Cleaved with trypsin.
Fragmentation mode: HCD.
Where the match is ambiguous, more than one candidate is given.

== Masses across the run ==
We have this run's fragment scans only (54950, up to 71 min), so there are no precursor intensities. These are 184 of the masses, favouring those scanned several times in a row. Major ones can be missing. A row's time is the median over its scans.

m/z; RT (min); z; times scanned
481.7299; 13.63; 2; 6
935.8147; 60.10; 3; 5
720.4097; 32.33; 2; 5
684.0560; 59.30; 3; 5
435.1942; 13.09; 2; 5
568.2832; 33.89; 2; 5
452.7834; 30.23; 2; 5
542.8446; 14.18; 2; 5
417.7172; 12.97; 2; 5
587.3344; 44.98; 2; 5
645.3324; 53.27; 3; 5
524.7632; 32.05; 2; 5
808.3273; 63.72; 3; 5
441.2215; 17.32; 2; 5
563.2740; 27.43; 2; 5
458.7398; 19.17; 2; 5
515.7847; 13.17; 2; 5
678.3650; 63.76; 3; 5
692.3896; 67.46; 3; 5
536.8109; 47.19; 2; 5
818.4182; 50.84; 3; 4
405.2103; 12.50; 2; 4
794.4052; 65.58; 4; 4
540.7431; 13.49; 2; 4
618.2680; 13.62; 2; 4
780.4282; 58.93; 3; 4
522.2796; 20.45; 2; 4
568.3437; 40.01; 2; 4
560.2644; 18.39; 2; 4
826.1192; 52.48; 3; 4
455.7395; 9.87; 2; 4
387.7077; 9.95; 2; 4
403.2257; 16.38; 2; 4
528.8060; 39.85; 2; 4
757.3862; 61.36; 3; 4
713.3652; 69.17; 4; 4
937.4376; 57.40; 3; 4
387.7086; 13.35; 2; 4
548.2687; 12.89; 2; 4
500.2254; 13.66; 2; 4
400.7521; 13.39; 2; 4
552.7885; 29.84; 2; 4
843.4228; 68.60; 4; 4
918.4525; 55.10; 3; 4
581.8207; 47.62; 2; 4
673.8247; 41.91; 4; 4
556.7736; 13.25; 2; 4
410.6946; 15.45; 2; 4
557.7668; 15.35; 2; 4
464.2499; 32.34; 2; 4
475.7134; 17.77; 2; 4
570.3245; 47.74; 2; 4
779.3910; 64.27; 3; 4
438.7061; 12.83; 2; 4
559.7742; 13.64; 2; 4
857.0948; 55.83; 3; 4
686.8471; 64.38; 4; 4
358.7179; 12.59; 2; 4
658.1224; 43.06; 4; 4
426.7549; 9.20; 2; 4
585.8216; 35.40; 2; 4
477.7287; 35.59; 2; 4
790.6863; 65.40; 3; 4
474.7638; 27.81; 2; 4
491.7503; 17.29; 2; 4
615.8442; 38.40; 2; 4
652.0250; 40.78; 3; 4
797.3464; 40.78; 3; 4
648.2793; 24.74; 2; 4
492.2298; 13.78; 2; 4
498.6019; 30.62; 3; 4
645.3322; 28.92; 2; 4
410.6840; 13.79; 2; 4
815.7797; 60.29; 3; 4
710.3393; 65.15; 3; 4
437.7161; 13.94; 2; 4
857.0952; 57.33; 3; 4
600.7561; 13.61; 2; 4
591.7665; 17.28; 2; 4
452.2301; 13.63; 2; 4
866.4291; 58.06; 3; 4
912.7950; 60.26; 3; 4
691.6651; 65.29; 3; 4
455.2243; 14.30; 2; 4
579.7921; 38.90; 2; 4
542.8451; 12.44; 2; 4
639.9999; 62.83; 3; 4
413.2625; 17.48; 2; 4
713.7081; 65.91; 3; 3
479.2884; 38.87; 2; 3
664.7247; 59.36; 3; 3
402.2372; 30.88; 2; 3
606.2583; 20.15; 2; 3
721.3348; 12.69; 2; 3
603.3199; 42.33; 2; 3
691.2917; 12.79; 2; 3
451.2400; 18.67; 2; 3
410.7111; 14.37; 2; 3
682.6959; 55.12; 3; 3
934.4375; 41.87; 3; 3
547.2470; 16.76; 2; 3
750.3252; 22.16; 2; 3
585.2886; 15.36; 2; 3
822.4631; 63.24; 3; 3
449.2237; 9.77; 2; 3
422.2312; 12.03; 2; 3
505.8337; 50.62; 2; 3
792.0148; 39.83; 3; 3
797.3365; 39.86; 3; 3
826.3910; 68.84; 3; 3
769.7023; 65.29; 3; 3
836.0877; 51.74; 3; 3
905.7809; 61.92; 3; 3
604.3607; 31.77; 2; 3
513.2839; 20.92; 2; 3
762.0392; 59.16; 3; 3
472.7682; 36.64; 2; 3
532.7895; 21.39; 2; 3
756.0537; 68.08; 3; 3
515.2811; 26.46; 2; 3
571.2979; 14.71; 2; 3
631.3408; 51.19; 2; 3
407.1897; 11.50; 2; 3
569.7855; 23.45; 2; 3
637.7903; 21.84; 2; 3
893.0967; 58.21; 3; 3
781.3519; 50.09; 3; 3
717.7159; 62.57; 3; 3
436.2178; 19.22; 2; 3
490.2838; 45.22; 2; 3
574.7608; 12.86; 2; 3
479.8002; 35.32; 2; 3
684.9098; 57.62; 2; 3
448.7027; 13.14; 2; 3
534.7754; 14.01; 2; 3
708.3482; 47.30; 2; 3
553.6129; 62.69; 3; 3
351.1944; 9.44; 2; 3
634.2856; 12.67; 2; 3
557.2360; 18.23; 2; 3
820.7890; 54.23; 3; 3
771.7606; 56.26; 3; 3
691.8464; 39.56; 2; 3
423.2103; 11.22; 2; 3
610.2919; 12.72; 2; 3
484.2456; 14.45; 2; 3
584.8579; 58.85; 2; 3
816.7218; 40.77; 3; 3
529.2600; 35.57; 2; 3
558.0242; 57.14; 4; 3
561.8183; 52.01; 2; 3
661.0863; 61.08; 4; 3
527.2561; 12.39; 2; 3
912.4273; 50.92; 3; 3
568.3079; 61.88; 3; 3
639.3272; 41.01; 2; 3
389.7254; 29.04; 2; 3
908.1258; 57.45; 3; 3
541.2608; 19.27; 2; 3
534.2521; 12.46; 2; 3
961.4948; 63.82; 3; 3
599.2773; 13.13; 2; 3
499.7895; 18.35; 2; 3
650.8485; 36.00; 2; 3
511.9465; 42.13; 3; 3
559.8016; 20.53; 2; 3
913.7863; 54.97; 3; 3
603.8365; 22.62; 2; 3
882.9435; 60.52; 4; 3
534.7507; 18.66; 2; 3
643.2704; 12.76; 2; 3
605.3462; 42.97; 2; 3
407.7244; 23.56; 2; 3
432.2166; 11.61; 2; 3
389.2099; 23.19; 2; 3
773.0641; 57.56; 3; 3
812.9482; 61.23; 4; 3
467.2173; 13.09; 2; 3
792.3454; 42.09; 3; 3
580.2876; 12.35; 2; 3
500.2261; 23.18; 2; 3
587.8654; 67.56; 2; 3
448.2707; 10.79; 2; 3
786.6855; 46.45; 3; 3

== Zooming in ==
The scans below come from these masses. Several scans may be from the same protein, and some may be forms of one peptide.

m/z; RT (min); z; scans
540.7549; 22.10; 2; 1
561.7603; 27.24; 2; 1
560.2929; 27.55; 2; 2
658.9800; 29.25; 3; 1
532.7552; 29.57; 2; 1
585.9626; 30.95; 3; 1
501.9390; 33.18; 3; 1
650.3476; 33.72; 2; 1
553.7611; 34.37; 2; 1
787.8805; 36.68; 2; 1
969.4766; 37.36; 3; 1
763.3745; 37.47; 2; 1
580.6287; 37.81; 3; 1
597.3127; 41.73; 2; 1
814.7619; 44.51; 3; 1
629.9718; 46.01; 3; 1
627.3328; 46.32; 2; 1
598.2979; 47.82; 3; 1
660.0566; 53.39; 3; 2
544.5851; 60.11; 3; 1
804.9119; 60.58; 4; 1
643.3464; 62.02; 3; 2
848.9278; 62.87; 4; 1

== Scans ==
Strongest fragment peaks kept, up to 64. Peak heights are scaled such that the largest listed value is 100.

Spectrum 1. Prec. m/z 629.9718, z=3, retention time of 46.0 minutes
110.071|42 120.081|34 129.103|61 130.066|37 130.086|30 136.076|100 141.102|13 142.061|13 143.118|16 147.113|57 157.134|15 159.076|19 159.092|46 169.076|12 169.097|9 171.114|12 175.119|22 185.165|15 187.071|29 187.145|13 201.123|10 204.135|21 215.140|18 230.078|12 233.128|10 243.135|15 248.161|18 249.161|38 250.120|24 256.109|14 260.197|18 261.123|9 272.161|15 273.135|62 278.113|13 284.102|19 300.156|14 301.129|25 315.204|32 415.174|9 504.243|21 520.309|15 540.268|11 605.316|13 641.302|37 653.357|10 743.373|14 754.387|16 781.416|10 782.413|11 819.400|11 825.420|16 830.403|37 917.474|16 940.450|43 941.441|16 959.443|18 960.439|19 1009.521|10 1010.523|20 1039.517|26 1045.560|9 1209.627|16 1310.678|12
Top hit: NWNYTGLVDAIHNGEGK (near certain, 99%)
Peak identities:
147.11,y(1)
204.14,y(2)
504.24,y(5)
641.30,y(6)
754.39,y(7)
825.42,y(8)
940.45,y(9)
1039.52,y(10)
1209.63,y(12)
605.32,y(12)(2+)
1310.68,y(13)
301.13,b(2)
415.17,b(3)
129.10,y(1)-H2O
130.09,y(1)-NH3
284.10,b(2)-NH3
273.14,a(2)
143.12,internal GL-CO
159.08,internal TG
171.11,internal GL
187.07,internal DA
250.12,internal NY-CO
272.16,internal TGL
278.11,internal NY
300.16,internal DAI
110.07,Imm-H
136.08,Imm-Y
159.09,Imm-W

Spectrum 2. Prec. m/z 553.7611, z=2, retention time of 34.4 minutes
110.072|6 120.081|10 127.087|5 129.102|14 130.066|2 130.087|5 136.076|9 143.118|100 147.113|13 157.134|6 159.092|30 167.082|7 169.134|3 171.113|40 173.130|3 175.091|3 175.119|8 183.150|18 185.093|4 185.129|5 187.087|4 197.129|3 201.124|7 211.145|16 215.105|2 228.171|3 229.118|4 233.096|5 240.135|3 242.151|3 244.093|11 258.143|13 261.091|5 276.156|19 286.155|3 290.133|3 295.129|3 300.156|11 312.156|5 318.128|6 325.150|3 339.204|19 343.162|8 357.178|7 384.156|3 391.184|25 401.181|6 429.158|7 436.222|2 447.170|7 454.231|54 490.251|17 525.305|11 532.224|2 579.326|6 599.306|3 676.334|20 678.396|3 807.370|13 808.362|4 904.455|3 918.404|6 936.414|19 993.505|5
Top hit: AVEMWVDEK (near certain, 99%)
Peak identities:
147.11,y(1)
276.16,y(2)
391.18,y(3)
490.25,y(4)
676.33,y(5)
807.37,y(6)
936.41,y(7)
171.11,b(2)
300.16,b(3)
129.10,y(1)-H2O
130.09,y(1)-NH3
258.14,y(2)-H2O
918.40,y(7)-H2O
143.12,a(2)
201.12,internal VE-CO
215.11,internal VD
229.12,internal VE
233.10,internal EM-CO
261.09,internal EM
286.16,internal WV
290.13,internal MW-CO
318.13,internal MW
401.18,internal WVD
429.16,internal EMW-H2O
447.17,internal EMW
532.22,internal MWVD
159.09,Imm-W

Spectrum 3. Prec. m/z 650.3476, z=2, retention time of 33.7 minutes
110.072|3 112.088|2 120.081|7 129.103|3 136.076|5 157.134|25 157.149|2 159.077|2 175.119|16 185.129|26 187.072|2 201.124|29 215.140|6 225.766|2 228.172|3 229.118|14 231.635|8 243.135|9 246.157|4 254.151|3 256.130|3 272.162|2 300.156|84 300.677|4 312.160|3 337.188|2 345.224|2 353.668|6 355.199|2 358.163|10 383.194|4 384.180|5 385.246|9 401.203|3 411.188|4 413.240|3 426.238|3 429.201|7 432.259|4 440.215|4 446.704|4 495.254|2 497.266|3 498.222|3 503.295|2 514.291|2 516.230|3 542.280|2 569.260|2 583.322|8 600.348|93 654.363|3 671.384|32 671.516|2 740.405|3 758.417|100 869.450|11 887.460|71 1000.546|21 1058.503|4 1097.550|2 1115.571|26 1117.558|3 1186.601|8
Top hit: LADLESAPASVAR (near certain, 99%)
Peak identities:
175.12,y(1)
246.16,y(2)
345.22,y(3)
432.26,y(4)
503.30,y(5)
600.35,y(6)
300.68,y(6)(2+)
671.38,y(7)
758.42,y(8)
887.46,y(9)
1000.55,y(10)
1115.57,y(11)
1186.60,y(12)
185.13,b(2)
300.16,b(3)
413.24,b(4)
542.28,b(5)
583.32,y(6)-NH3
654.36,y(7)-NH3
740.41,y(8)-H2O
869.45,y(9)-H2O
157.13,a(2)
272.16,a(3)
385.25,a(4)
514.29,a(5)
159.08,internal SA
187.07,internal AD
201.12,internal DL-CO
215.14,internal LE-CO
229.12,internal DL
243.14,internal LE
256.13,internal SAP
355.20,internal PASV
358.16,internal DLE
401.20,internal LESA
426.24,internal PASVA
429.20,internal ADLE
112.09,Imm-R-NH3

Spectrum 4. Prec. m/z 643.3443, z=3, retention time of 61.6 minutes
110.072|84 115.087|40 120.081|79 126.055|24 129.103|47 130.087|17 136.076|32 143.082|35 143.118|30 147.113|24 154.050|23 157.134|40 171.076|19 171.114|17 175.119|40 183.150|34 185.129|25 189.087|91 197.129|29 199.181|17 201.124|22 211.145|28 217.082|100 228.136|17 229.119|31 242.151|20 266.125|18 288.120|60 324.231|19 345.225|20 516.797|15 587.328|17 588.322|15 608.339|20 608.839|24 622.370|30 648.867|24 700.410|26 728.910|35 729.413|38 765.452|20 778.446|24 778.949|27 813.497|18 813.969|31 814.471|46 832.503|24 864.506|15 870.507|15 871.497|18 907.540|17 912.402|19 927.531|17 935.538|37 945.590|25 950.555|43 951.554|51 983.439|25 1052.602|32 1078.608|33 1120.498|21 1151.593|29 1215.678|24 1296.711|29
Top hit: AAVEFNPFTSVFETLKK (near certain, 98%)
Peak identities:
147.11,y(1)
765.45,y(6)
864.51,y(7)
951.55,y(8)
1052.60,y(9)
1296.71,y(11)
648.87,y(11)(2+)
143.08,b(2)
242.15,b(3)
129.10,y(1)-H2O
130.09,y(1)-NH3
115.09,a(2)
120.08,Imm-F

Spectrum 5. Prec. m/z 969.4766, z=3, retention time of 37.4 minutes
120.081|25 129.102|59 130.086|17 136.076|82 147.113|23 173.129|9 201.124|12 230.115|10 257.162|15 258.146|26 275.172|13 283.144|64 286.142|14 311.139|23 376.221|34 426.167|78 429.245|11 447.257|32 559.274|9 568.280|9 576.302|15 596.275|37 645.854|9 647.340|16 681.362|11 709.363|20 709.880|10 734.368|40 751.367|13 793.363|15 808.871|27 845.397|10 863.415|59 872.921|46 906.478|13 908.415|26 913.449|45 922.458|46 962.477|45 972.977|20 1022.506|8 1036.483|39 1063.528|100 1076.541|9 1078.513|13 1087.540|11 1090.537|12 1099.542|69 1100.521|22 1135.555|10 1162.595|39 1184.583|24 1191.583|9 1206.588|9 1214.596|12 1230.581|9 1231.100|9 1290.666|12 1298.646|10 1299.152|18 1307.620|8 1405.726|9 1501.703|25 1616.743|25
Top hit: YFDLGLPHRDATDDKVTVESAEATQK (near certain, 99%)
Peak identities:
147.11,y(1)
275.17,y(2)
376.22,y(3)
447.26,y(4)
576.30,y(5)
647.34,y(6)
734.37,y(7)
863.42,y(8)
962.48,y(9)
1063.53,y(10)
1162.60,y(11)
1290.67,y(12)
645.85,y(12)(2+)
1405.73,y(13)
1099.54,y(20)(2+)
1184.58,y(22)(2+)
1298.65,y(24)(2+)
311.14,b(2)
426.17,b(3)
596.28,b(5)
709.36,b(6)
1214.60,b(10)
1501.70,b(13)
751.37,b(13)(2+)
1616.74,b(14)
808.87,b(14)(2+)
872.92,b(15)(2+)
922.46,b(16)(2+)
972.98,b(17)(2+)
1022.51,b(18)(2+)
1230.58,b(22)(2+)
129.10,y(1)-H2O
130.09,y(1)-NH3
257.16,y(2)-H2O
258.15,y(2)-NH3
429.25,y(4)-H2O
559.27,y(5)-NH3
845.40,y(8)-H2O
1090.54,y(20)-H2O(2+)
913.45,b(16)-H2O(2+)
1078.51,b(19)-NH3(2+)
1307.62,b(24)-H2O(2+)
283.14,a(2)
568.28,a(5)
681.36,a(6)
173.13,internal VT-CO
201.12,internal VT
230.12,internal TQ
286.14,internal DLG
120.08,Imm-F
136.08,Imm-Y
1299.15,y(24)(2+) iso1

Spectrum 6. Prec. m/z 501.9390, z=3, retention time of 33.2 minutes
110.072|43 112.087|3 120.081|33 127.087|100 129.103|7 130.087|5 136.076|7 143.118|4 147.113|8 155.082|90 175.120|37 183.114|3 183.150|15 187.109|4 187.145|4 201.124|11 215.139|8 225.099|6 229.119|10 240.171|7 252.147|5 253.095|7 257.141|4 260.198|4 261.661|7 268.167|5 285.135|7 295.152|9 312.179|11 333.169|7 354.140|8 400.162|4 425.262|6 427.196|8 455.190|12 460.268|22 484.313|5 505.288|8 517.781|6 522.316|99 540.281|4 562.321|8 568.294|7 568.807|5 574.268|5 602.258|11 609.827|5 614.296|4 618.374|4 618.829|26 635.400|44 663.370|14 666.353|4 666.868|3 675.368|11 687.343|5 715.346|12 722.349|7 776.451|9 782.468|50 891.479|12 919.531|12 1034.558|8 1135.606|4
Top hit: GPITTDHFLPIHR (near certain, 99%)
Peak identities:
175.12,y(1)
312.18,y(2)
425.26,y(3)
522.32,y(4)
261.66,y(4)(2+)
635.40,y(5)
782.47,y(6)
919.53,y(7)
460.27,y(7)(2+)
1034.56,y(8)
517.78,y(8)(2+)
1135.61,y(9)
618.83,y(10)(2+)
675.37,y(11)(2+)
155.08,b(2)
268.17,b(3)
722.35,b(7)
540.28,b(10)(2+)
295.15,y(2)-NH3
505.29,y(4)-NH3
618.37,y(5)-NH3
609.83,y(10)-H2O(2+)
127.09,a(2)
240.17,a(3)
187.15,internal IT-CO
215.14,internal IT
225.10,internal DH-CO
253.10,internal DH
257.14,internal HF-CO
285.14,internal HF
354.14,internal TDH
400.16,internal DHF
455.19,internal TTDH
110.07,Imm-H
112.09,Imm-R-NH3
120.08,Imm-F
Looks chimeric with: IDITGTSIGK (2+, m/z 502.78): y(1) 147.11, b(2) 229.12, y(6) 562.32, y(7) 663.37, y(8) 776.45, y(9) 891.48

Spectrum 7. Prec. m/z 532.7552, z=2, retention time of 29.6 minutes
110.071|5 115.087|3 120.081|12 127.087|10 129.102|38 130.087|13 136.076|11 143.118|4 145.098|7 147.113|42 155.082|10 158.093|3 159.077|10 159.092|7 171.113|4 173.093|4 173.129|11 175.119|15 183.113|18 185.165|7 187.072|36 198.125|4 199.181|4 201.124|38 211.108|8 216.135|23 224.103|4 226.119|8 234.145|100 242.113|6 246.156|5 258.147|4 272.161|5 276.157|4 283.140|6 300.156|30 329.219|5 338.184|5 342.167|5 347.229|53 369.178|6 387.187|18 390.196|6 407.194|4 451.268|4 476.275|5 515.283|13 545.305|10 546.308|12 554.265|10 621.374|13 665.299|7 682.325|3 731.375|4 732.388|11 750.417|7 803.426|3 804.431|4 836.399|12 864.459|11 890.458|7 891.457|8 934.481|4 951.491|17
Top hit: EVGPQFMEK (near certain, 99%)
Peak identities:
147.11,y(1)
276.16,y(2)
407.19,y(3)
554.27,y(4)
682.33,y(5)
390.20,y(6)(2+)
836.40,y(7)
129.10,y(1)-H2O
130.09,y(1)-NH3
665.30,y(5)-NH3
211.11,b(2)-H2O
201.12,a(2)
258.15,a(3)
283.14,internal GPQ
120.08,Imm-F
Looks chimeric with: LSNEGLIYR (2+, m/z 532.79): y(1) 175.12, y(2) 338.18, y(3) 451.27, y(5) 621.37, y(6) 750.42, y(7) 864.46, b(8) 890.46, y(8) 951.49

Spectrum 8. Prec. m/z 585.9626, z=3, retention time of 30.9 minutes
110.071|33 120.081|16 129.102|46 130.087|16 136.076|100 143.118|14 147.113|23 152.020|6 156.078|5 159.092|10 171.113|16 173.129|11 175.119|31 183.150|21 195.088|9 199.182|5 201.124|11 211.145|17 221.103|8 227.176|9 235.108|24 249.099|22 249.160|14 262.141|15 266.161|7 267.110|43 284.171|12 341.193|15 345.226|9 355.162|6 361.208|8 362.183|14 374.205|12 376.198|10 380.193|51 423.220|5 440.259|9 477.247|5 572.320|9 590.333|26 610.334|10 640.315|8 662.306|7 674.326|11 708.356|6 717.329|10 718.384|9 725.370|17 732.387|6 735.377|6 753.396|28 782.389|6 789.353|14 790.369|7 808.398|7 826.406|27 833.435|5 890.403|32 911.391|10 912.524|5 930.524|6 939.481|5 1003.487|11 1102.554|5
Top hit: EHLPIYITDSM(ox)VGHK (near certain, 99%)
Peak identities:
147.11,y(1)
284.17,y(2)
341.19,y(3)
440.26,y(4)
674.33,y(6)
789.35,y(7)
890.40,y(8)
1003.49,y(9)
640.32,y(11)(2+)
267.11,b(2)
380.19,b(3)
477.25,b(4)
590.33,b(5)
753.40,b(6)
708.36,b(12)(2+)
129.10,y(1)-H2O
130.09,y(1)-NH3
266.16,y(2)-H2O
610.33,y(6)-CH4SO
826.41,y(8)-CH4SO
1102.55,y(10)-CH4SO
249.10,b(2)-H2O
362.18,b(3)-H2O
572.32,b(5)-H2O
735.38,b(6)-H2O
183.15,internal LP-CO
195.09,internal GH
211.15,internal LP
374.21,internal PIY
110.07,Imm-H
136.08,Imm-Y

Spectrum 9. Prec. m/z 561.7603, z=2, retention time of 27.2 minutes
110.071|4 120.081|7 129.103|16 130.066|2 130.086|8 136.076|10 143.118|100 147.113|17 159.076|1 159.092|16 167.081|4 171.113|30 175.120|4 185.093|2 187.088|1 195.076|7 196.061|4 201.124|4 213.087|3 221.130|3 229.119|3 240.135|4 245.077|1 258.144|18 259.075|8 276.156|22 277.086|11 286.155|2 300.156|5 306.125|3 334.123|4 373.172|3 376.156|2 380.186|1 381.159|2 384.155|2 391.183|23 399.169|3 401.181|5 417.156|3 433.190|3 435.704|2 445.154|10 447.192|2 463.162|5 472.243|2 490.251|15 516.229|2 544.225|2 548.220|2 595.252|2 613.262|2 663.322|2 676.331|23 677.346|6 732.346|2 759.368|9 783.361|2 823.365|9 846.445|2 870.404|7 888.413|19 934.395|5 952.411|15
Compared with scan 2, the neutral mass is about 16.00 Da heavier. Shared peaks include that scan's b(2), b(3), y(1), y(2), y(3), y(4) and y(5). Shifted by that mass: scan 2's y(6) to 823.37, y(7) to 952.41.
Top hit: AVEM(ox)WVDEK (near certain, 99%)
Peak identities:
147.11,y(1)
276.16,y(2)
391.18,y(3)
490.25,y(4)
676.33,y(5)
823.37,y(6)
952.41,y(7)
171.11,b(2)
300.16,b(3)
447.19,b(4)
732.35,b(6)
129.10,y(1)-H2O
130.09,y(1)-NH3
258.14,y(2)-H2O
373.17,y(3)-H2O
472.24,y(4)-H2O
759.37,y(6)-CH4SO
888.41,y(7)-CH4SO
934.40,y(7)-H2O
143.12,a(2)
201.12,internal VE-CO
229.12,internal VE
245.08,internal DE
259.08,internal EM(ox)-H2O
277.09,internal EM(ox)
286.16,internal WV
306.13,internal M(ox)W-CO
334.12,internal M(ox)W
376.16,internal VEM(ox)
401.18,internal WVD
433.19,internal M(ox)WV
445.15,internal EM(ox)W-H2O
463.16,internal EM(ox)W
548.22,internal M(ox)WVD
159.09,Imm-W

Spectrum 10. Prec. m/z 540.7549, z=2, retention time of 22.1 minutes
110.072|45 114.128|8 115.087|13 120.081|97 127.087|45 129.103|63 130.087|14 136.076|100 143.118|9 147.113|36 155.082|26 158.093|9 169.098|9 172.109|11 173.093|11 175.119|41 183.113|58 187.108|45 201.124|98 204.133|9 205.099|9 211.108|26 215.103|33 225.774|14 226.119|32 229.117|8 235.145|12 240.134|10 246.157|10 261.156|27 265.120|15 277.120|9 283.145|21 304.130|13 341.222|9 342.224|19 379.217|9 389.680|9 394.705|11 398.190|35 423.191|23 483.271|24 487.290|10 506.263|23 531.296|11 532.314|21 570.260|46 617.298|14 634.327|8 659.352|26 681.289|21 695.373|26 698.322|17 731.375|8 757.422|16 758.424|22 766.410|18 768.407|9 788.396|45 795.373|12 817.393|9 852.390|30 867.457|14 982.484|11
Against scan 7, the neutral mass is about 16.00 Da heavier. Shared peaks include scan 7's y(1). Moved by the same mass, divided by the ion's charge: scan 7's y(3) to 423.19, y(4) to 570.26, y(5) to 698.32, y(6)(2+) to 398.19, y(7) to 852.39.
Top hit: EVGPQFM(ox)EK (near certain, 99%)
Peak identities:
147.11,y(1)
423.19,y(3)
570.26,y(4)
698.32,y(5)
795.37,y(6)
398.19,y(6)(2+)
852.39,y(7)
229.12,b(2)
129.10,y(1)-H2O
130.09,y(1)-NH3
506.26,y(4)-CH4SO
277.12,y(4)-NH3(2+)
681.29,y(5)-NH3
731.38,y(6)-CH4SO
389.68,y(6)-NH3(2+)
788.40,y(7)-CH4SO
211.11,b(2)-H2O
201.12,a(2)
120.08,Imm-F

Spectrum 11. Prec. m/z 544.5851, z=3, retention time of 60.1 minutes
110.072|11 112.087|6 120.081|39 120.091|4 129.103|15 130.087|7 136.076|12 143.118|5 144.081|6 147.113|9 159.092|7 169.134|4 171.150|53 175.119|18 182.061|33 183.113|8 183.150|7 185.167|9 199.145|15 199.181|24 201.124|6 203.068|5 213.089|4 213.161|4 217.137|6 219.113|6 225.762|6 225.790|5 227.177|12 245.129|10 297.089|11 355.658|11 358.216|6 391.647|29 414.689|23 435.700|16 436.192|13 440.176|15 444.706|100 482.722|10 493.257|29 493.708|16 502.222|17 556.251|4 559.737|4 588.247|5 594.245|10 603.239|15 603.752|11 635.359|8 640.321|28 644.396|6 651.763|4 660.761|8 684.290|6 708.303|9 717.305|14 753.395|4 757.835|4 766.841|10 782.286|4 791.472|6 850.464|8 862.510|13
Top hit: VVLDSDDPLFGGFGR and a calcium ion in place of two protons (+37.947 Da), position not fixed by the fragments (very likely, 90%)
Peak identities:
175.12,y(1)
493.26,y(5)
640.32,y(6)
753.40,y(7)
850.46,y(8)
502.22,y(9)(2+)
559.74,y(10)(2+)
603.24,y(11)(2+)
660.76,y(12)(2+)
717.31,y(13)(2+)
766.84,y(14)(2+)
199.15,b(2)
782.29,b(7)
493.71,y(9)-NH3(2+)
594.25,y(11)-H2O(2+)
651.76,y(12)-H2O(2+)
708.30,y(13)-H2O(2+)
757.84,y(14)-H2O(2+)
171.15,a(2)
358.22,internal PLF
112.09,Imm-R-NH3
120.08,Imm-F

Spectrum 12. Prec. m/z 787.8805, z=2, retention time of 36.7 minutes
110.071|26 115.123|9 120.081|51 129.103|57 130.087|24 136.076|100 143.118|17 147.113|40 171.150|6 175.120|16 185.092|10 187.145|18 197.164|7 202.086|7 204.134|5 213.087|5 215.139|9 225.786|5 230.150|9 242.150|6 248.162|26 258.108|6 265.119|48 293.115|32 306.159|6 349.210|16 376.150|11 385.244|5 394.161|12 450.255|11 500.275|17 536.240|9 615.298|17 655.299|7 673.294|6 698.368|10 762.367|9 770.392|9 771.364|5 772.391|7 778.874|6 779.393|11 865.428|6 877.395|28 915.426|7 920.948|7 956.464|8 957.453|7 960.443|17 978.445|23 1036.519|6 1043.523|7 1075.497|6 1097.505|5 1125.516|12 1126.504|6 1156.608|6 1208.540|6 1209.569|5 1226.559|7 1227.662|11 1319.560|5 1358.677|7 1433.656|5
Top hit: KLEDEFDTFTTTK (very likely, 95%)
Peak identities:
147.11,y(1)
248.16,y(2)
349.21,y(3)
450.26,y(4)
698.37,y(6)
615.30,b(5)
762.37,b(6)
877.40,b(7)
978.45,b(8)
1125.52,b(9)
1226.56,b(10)
129.10,y(1)-H2O
130.09,y(1)-NH3
230.15,y(2)-H2O
960.44,b(8)-H2O
1208.54,b(10)-H2O
655.30,b(11)-H2O(2+)
778.87,precursor-H2O(2+)
120.08,Imm-F

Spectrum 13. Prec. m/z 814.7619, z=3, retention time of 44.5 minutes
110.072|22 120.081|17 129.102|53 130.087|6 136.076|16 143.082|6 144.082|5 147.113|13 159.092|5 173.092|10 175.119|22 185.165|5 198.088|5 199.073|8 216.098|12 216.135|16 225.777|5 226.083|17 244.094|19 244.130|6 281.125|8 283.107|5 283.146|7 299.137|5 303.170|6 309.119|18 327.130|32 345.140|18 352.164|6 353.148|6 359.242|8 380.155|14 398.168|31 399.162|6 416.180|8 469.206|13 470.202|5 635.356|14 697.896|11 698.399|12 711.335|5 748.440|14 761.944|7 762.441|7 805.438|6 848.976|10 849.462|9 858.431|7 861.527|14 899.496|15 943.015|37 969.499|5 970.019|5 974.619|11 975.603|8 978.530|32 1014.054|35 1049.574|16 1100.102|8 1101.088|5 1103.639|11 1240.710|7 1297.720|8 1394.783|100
Top hit: ENTAAASTSSKPGHELLLFEALR (near certain, 99%)
Peak identities:
175.12,y(1)
359.24,y(3)
635.36,y(5)
748.44,y(6)
861.53,y(7)
974.62,y(8)
1103.64,y(9)
1240.71,y(10)
1297.72,y(11)
1394.78,y(12)
697.90,y(12)(2+)
761.94,y(13)(2+)
848.98,y(15)(2+)
899.50,y(16)(2+)
943.02,y(17)(2+)
978.53,y(18)(2+)
1014.05,y(19)(2+)
1049.57,y(20)(2+)
1100.10,y(21)(2+)
244.09,b(2)
345.14,b(3)
416.18,b(4)
970.02,y(18)-NH3(2+)
226.08,b(2)-H2O
327.13,b(3)-H2O
398.17,b(4)-H2O
469.21,b(5)-H2O
969.50,b(19)-NH3(2+)
216.10,a(2)
143.08,internal AA
173.09,internal TA
216.14,internal SK
244.13,internal TAA
303.17,internal SSK
110.07,Imm-H
120.08,Imm-F
698.40,y(12)(2+) iso1
762.44,y(13)(2+) iso1

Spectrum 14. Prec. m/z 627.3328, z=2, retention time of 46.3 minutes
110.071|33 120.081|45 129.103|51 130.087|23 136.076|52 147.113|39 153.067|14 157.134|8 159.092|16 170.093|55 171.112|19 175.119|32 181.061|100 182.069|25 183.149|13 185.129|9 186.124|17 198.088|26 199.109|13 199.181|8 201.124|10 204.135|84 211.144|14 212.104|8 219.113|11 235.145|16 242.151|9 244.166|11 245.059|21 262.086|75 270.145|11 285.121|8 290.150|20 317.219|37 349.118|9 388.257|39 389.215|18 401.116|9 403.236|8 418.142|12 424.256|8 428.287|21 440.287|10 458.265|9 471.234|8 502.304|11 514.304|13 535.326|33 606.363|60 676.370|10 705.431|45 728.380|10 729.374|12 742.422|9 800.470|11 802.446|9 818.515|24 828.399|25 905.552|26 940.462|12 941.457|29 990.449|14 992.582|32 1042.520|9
Top hit: NM(ox)SSLVAFAIGK (near certain, 99%)
Peak identities:
147.11,y(1)
204.14,y(2)
317.22,y(3)
388.26,y(4)
535.33,y(5)
606.36,y(6)
705.43,y(7)
818.52,y(8)
905.55,y(9)
992.58,y(10)
262.09,b(2)
349.12,b(3)
129.10,y(1)-H2O
130.09,y(1)-NH3
186.12,y(2)-H2O
198.09,b(2)-CH4SO
245.06,b(2)-NH3
285.12,b(3)-CH4SO
418.14,b(4)-H2O
157.13,internal AI-CO
171.11,internal VA
185.13,internal AI
201.12,internal SL
219.11,internal AF
242.15,internal AIG
290.15,internal AFA
403.24,internal AFAI
120.08,Imm-F

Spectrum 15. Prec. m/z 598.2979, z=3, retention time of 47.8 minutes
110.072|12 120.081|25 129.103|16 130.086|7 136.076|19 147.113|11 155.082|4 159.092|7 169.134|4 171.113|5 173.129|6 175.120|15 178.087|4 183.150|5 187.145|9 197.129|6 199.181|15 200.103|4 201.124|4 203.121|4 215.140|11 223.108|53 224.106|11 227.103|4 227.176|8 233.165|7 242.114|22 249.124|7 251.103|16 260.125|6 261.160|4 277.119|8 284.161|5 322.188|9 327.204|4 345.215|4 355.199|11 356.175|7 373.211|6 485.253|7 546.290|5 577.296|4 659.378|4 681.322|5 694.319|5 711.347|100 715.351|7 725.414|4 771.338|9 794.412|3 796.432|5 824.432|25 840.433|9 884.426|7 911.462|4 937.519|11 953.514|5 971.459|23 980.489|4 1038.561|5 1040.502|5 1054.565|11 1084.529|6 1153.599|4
Top hit: SYIFELEDHLAEAQK (near certain, 99%)
Peak identities:
147.11,y(1)
546.29,y(5)
659.38,y(6)
796.43,y(7)
911.46,y(8)
1040.50,y(9)
1153.60,y(10)
577.30,y(10)(2+)
715.35,y(12)(2+)
251.10,b(2)
129.10,y(1)-H2O
130.09,y(1)-NH3
223.11,a(2)
322.19,internal HLA
110.07,Imm-H
120.08,Imm-F
136.08,Imm-Y

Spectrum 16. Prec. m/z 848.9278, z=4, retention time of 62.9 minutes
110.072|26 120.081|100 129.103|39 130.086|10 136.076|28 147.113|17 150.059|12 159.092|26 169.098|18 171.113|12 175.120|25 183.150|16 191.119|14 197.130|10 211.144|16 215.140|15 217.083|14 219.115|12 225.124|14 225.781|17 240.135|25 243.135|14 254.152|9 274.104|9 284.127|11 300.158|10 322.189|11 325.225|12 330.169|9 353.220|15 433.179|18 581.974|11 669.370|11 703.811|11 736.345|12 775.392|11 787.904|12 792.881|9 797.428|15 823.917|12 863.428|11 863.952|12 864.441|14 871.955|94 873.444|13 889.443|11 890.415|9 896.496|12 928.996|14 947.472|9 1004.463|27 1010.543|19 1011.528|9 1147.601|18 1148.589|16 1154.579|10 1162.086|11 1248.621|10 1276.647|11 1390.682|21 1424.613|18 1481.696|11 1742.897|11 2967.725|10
Top hit: WRYPTANDFGSEIIPAAINEHNVQAYIFR (near certain, 99%)
Peak identities:
175.12,y(1)
322.19,y(2)
669.37,y(5)
797.43,y(6)
896.50,y(7)
1010.54,y(8)
1147.60,y(9)
1276.65,y(10)
1390.68,y(11)
787.90,y(13)(2+)
1742.90,y(15)
871.96,y(15)(2+)
873.44,y(23)(3+)
775.39,b(6)
889.44,b(7)
1004.46,b(8)
1424.61,b(12)
863.43,y(15)-NH3(2+)
703.81,b(12)-H2O(2+)
169.10,internal PA
183.15,internal IP-CO
211.14,internal IP
215.14,internal EI-CO
217.08,internal SE
225.12,internal EI-H2O
240.14,internal PAA
243.14,internal EI
274.10,internal GSE
330.17,internal SEI
353.22,internal IPAA
110.07,Imm-H
120.08,Imm-F
136.08,Imm-Y
159.09,Imm-W

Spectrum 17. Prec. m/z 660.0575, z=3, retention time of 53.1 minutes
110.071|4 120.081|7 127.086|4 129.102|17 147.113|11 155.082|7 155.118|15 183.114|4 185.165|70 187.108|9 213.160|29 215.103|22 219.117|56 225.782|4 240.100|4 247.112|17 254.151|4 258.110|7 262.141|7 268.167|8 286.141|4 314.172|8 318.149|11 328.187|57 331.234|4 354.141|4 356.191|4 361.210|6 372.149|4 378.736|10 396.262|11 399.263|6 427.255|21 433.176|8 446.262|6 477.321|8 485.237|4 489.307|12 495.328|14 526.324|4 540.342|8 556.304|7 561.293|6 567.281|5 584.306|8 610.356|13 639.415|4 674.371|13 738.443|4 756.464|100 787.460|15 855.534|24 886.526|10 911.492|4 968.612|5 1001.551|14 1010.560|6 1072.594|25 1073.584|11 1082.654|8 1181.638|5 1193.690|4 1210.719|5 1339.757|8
Top hit: IVDVLVEQNIVPGIKVDK (near certain, 99%)
Peak identities:
147.11,y(1)
262.14,y(2)
361.21,y(3)
489.31,y(4)
756.46,y(7)
378.74,y(7)(2+)
855.53,y(8)
968.61,y(9)
1082.65,y(10)
1210.72,y(11)
1339.76,y(12)
213.16,b(2)
328.19,b(3)
427.26,b(4)
540.34,b(5)
639.42,b(6)
1010.56,b(9)
129.10,y(1)-H2O
738.44,y(7)-H2O
1193.69,y(11)-NH3
185.17,a(2)
399.26,a(4)
127.09,internal PG-CO
155.08,internal PG
187.11,internal VD-CO
215.10,internal VD
240.10,internal EQ-H2O
254.15,internal VPG
258.11,internal EQ
268.17,internal PGI
314.17,internal VDV
354.14,internal EQN-H2O
356.19,internal QNI
372.15,internal EQN
396.26,internal PGIK
485.24,internal EQNI
495.33,internal PGIKV
610.36,internal PGIKVD
Looks chimeric with: M(ox)VADVLLDDALK (2+, m/z 659.85): b(2) 247.11, b(3) 318.15, y(3) 331.23, b(4) 433.18, y(4) 446.26, y(5) 561.29, y(6) 674.37, y(7) 787.46, y(8) 886.53, y(9) 1001.55, y(10) 1072.59

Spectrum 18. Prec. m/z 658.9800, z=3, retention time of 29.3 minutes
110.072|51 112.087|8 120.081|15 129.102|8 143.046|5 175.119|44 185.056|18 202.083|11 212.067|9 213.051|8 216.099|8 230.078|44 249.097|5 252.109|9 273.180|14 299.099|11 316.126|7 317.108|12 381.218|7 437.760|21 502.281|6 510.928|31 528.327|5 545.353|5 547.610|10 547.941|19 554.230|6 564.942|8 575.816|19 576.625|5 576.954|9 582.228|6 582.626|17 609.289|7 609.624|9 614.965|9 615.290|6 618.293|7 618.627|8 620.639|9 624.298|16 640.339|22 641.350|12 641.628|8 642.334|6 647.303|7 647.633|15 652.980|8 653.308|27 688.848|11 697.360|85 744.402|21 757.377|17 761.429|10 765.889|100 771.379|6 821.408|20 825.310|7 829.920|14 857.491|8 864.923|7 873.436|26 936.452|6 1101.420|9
Top hit: DNSQHNEFEISETLRR (near certain, 99%)
Peak identities:
175.12,y(1)
545.35,y(4)
273.18,y(4)(2+)
761.43,y(6)
381.22,y(6)(2+)
437.76,y(7)(2+)
502.28,y(8)(2+)
575.82,y(9)(2+)
640.34,y(10)(2+)
697.36,y(11)(2+)
765.89,y(12)(2+)
829.92,y(13)(2+)
873.44,y(14)(2+)
582.63,y(14)(3+)
620.64,y(15)(3+)
230.08,b(2)
317.11,b(3)
582.23,b(5)
825.31,b(7)
1101.42,b(9)
528.33,y(4)-NH3
744.40,y(6)-NH3
857.49,y(7)-NH3
688.85,y(11)-NH3(2+)
757.38,y(12)-NH3(2+)
821.41,y(13)-NH3(2+)
864.92,y(14)-NH3(2+)
212.07,b(2)-H2O
213.05,b(2)-NH3
299.10,b(3)-H2O
202.08,a(2)
554.23,a(5)
652.98,precursor-H2O(3+)
653.31,precursor-NH3(3+)
216.10,internal SQ
252.11,internal HN
110.07,Imm-H
112.09,Imm-R-NH3
120.08,Imm-F

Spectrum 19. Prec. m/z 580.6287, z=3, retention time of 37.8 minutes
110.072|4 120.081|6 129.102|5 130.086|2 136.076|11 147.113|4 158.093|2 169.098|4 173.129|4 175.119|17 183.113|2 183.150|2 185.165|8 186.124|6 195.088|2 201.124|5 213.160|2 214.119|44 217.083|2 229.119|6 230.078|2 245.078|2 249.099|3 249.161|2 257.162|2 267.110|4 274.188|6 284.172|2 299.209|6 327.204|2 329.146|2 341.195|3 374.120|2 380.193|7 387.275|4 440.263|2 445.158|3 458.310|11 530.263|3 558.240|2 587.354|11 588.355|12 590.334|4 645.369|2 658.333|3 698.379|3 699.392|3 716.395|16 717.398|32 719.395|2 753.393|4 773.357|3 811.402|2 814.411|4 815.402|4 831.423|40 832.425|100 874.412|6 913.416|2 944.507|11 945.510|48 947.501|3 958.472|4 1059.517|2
Relative to scan 8, the neutral mass is about 16.00 Da lighter. Shared peaks include that scan's b(2), b(3), b(5), b(6), y(1), y(2), y(3) and y(4). Moved by the same mass: scan 8's y(6) to 658.33, y(7) to 773.36, y(8) to 874.41.
Top hit: EHLPIYITDSMVGHK (very likely, 90%)
Peak identities:
147.11,y(1)
284.17,y(2)
341.20,y(3)
440.26,y(4)
658.33,y(6)
773.36,y(7)
874.41,y(8)
267.11,b(2)
380.19,b(3)
590.33,b(5)
753.39,b(6)
129.10,y(1)-H2O
130.09,y(1)-NH3
249.10,b(2)-H2O
110.07,Imm-H
136.08,Imm-Y
Looks chimeric with: GGVIDEEALVR (2+, m/z 579.31): y(1) 175.12, b(3) 214.12, y(2) 274.19, b(4) 327.20, y(3) 387.28, y(4) 458.31, y(5) 587.35, y(6) 716.40, y(7) 831.42, y(8) 944.51

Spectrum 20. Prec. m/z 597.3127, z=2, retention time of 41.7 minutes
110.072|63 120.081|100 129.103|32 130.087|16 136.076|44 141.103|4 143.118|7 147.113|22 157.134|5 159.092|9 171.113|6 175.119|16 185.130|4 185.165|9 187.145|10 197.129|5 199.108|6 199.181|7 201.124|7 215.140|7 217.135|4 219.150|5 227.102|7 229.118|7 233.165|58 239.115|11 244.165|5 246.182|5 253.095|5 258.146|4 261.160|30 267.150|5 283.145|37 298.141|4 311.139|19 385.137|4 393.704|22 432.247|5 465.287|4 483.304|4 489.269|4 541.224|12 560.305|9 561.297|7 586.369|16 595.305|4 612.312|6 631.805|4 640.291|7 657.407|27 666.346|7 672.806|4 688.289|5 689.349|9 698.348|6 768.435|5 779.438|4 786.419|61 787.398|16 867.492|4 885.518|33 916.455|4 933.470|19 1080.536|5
Top hit: IFFPEANEVK (near certain, 99%)
Peak identities:
147.11,y(1)
246.18,y(2)
489.27,y(4)
560.31,y(5)
689.35,y(6)
393.70,y(7)(2+)
933.47,y(8)
1080.54,y(9)
261.16,b(2)
129.10,y(1)-H2O
130.09,y(1)-NH3
233.17,a(2)
298.14,internal PEA
541.22,internal PEANE
640.29,internal PEANEV
120.08,Imm-F

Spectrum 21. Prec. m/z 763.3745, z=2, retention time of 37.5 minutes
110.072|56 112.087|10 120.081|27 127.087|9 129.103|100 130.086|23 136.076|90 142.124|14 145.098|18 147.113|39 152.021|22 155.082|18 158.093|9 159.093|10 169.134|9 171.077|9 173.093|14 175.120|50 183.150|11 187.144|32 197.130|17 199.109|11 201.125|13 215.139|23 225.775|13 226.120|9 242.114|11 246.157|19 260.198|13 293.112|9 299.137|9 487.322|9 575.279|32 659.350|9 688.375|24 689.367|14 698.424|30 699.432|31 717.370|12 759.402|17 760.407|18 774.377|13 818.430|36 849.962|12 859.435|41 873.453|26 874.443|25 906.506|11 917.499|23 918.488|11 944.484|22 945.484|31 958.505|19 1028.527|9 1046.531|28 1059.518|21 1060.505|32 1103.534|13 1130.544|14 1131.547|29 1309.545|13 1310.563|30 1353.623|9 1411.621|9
Top hit: ATSGYEVTDDNILK (near certain, 99%)
Peak identities:
147.11,y(1)
260.20,y(2)
487.32,y(4)
717.37,y(6)
818.43,y(7)
917.50,y(8)
1046.53,y(9)
173.09,b(2)
129.10,y(1)-H2O
130.09,y(1)-NH3
1028.53,y(9)-H2O
155.08,b(2)-H2O
242.11,b(3)-H2O
299.14,b(4)-H2O
145.10,a(2)
136.08,Imm-Y

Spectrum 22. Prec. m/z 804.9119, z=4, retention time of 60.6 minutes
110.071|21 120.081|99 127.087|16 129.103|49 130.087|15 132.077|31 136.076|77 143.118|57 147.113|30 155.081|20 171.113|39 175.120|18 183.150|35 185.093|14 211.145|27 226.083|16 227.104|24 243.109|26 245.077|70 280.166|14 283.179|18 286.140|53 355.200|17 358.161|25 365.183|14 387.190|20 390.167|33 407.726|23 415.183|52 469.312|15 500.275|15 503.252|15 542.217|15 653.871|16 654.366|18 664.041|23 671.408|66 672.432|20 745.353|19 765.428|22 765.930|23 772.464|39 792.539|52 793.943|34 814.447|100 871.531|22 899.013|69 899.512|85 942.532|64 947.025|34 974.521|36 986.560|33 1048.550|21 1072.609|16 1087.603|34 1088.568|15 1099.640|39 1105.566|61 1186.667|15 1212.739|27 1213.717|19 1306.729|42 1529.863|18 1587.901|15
Top hit: NQPEYIFYDGPPFATGLPHYGHILAGTIK (very likely, 90%)
Peak identities:
147.11,y(1)
1072.61,y(10)
1306.73,y(12)
653.87,y(12)(2+)
947.03,y(18)(2+)
664.04,y(19)(3+)
243.11,b(2)
745.35,b(6)
129.10,y(1)-H2O
130.09,y(1)-NH3
226.08,b(2)-NH3
390.17,internal PEY
503.25,internal PEYI
110.07,Imm-H
120.08,Imm-F
136.08,Imm-Y
Looks chimeric with: GLDEISPLGPGYILDVTPGKIEK (3+, m/z 804.44): b(2) 171.11, b(3) 286.14, b(4) 415.18, y(6) 671.41, y(8) 871.53, y(9) 986.56, y(10) 1099.64, y(14) 1529.86

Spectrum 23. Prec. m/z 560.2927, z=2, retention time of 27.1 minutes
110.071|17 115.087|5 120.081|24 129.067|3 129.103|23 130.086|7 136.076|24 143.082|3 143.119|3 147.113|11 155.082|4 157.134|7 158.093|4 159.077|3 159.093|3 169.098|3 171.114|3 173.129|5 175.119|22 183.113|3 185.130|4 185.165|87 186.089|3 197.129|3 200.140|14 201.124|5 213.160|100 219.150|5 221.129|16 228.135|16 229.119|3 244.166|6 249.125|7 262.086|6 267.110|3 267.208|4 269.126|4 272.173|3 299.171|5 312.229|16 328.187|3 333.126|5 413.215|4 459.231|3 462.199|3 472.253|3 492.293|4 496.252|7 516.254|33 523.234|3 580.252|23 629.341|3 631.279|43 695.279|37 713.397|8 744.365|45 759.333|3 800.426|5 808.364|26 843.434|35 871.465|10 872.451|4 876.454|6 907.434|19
Top hit: VLVIDGGGSM(ox)R (near certain, 99%)
Peak identities:
175.12,y(1)
523.23,y(5)
580.25,y(6)
695.28,y(7)
808.36,y(8)
907.43,y(9)
213.16,b(2)
312.23,b(3)
158.09,y(1)-NH3
459.23,y(5)-CH4SO
516.25,y(6)-CH4SO
631.28,y(7)-CH4SO
744.37,y(8)-CH4SO
843.43,y(9)-CH4SO
185.17,a(2)
201.12,internal ID-CO
229.12,internal ID
328.19,internal VID

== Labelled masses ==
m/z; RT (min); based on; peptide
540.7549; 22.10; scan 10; EVGPQFM(ox)EK
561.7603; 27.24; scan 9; AVEM(ox)WVDEK
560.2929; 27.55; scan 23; VLVIDGGGSM(ox)R
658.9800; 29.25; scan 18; DNSQHNEFEISETLRR
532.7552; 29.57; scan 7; EVGPQFMEK
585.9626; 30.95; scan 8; EHLPIYITDSM(ox)VGHK
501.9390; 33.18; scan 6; GPITTDHFLPIHR
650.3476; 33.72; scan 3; LADLESAPASVAR
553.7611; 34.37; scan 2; AVEMWVDEK
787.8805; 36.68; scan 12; KLEDEFDTFTTTK
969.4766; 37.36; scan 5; YFDLGLPHRDATDDKVTVESAEATQK
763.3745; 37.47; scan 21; ATSGYEVTDDNILK
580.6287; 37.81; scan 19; EHLPIYITDSMVGHK
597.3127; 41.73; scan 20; IFFPEANEVK
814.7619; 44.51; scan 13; ENTAAASTSSKPGHELLLFEALR
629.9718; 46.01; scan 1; NWNYTGLVDAIHNGEGK
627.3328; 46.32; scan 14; NM(ox)SSLVAFAIGK
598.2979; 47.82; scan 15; SYIFELEDHLAEAQK
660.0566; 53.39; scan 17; IVDVLVEQNIVPGIKVDK
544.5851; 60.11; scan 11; VVLDSDDPLFGGFGR and a calcium ion in place of two protons (+37.947 Da), position not fixed by the fragments
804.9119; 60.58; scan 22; NQPEYIFYDGPPFATGLPHYGHILAGTIK
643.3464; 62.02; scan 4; AAVEFNPFTSVFETLKK
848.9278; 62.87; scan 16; WRYPTANDFGSEIIPAAINEHNVQAYIFR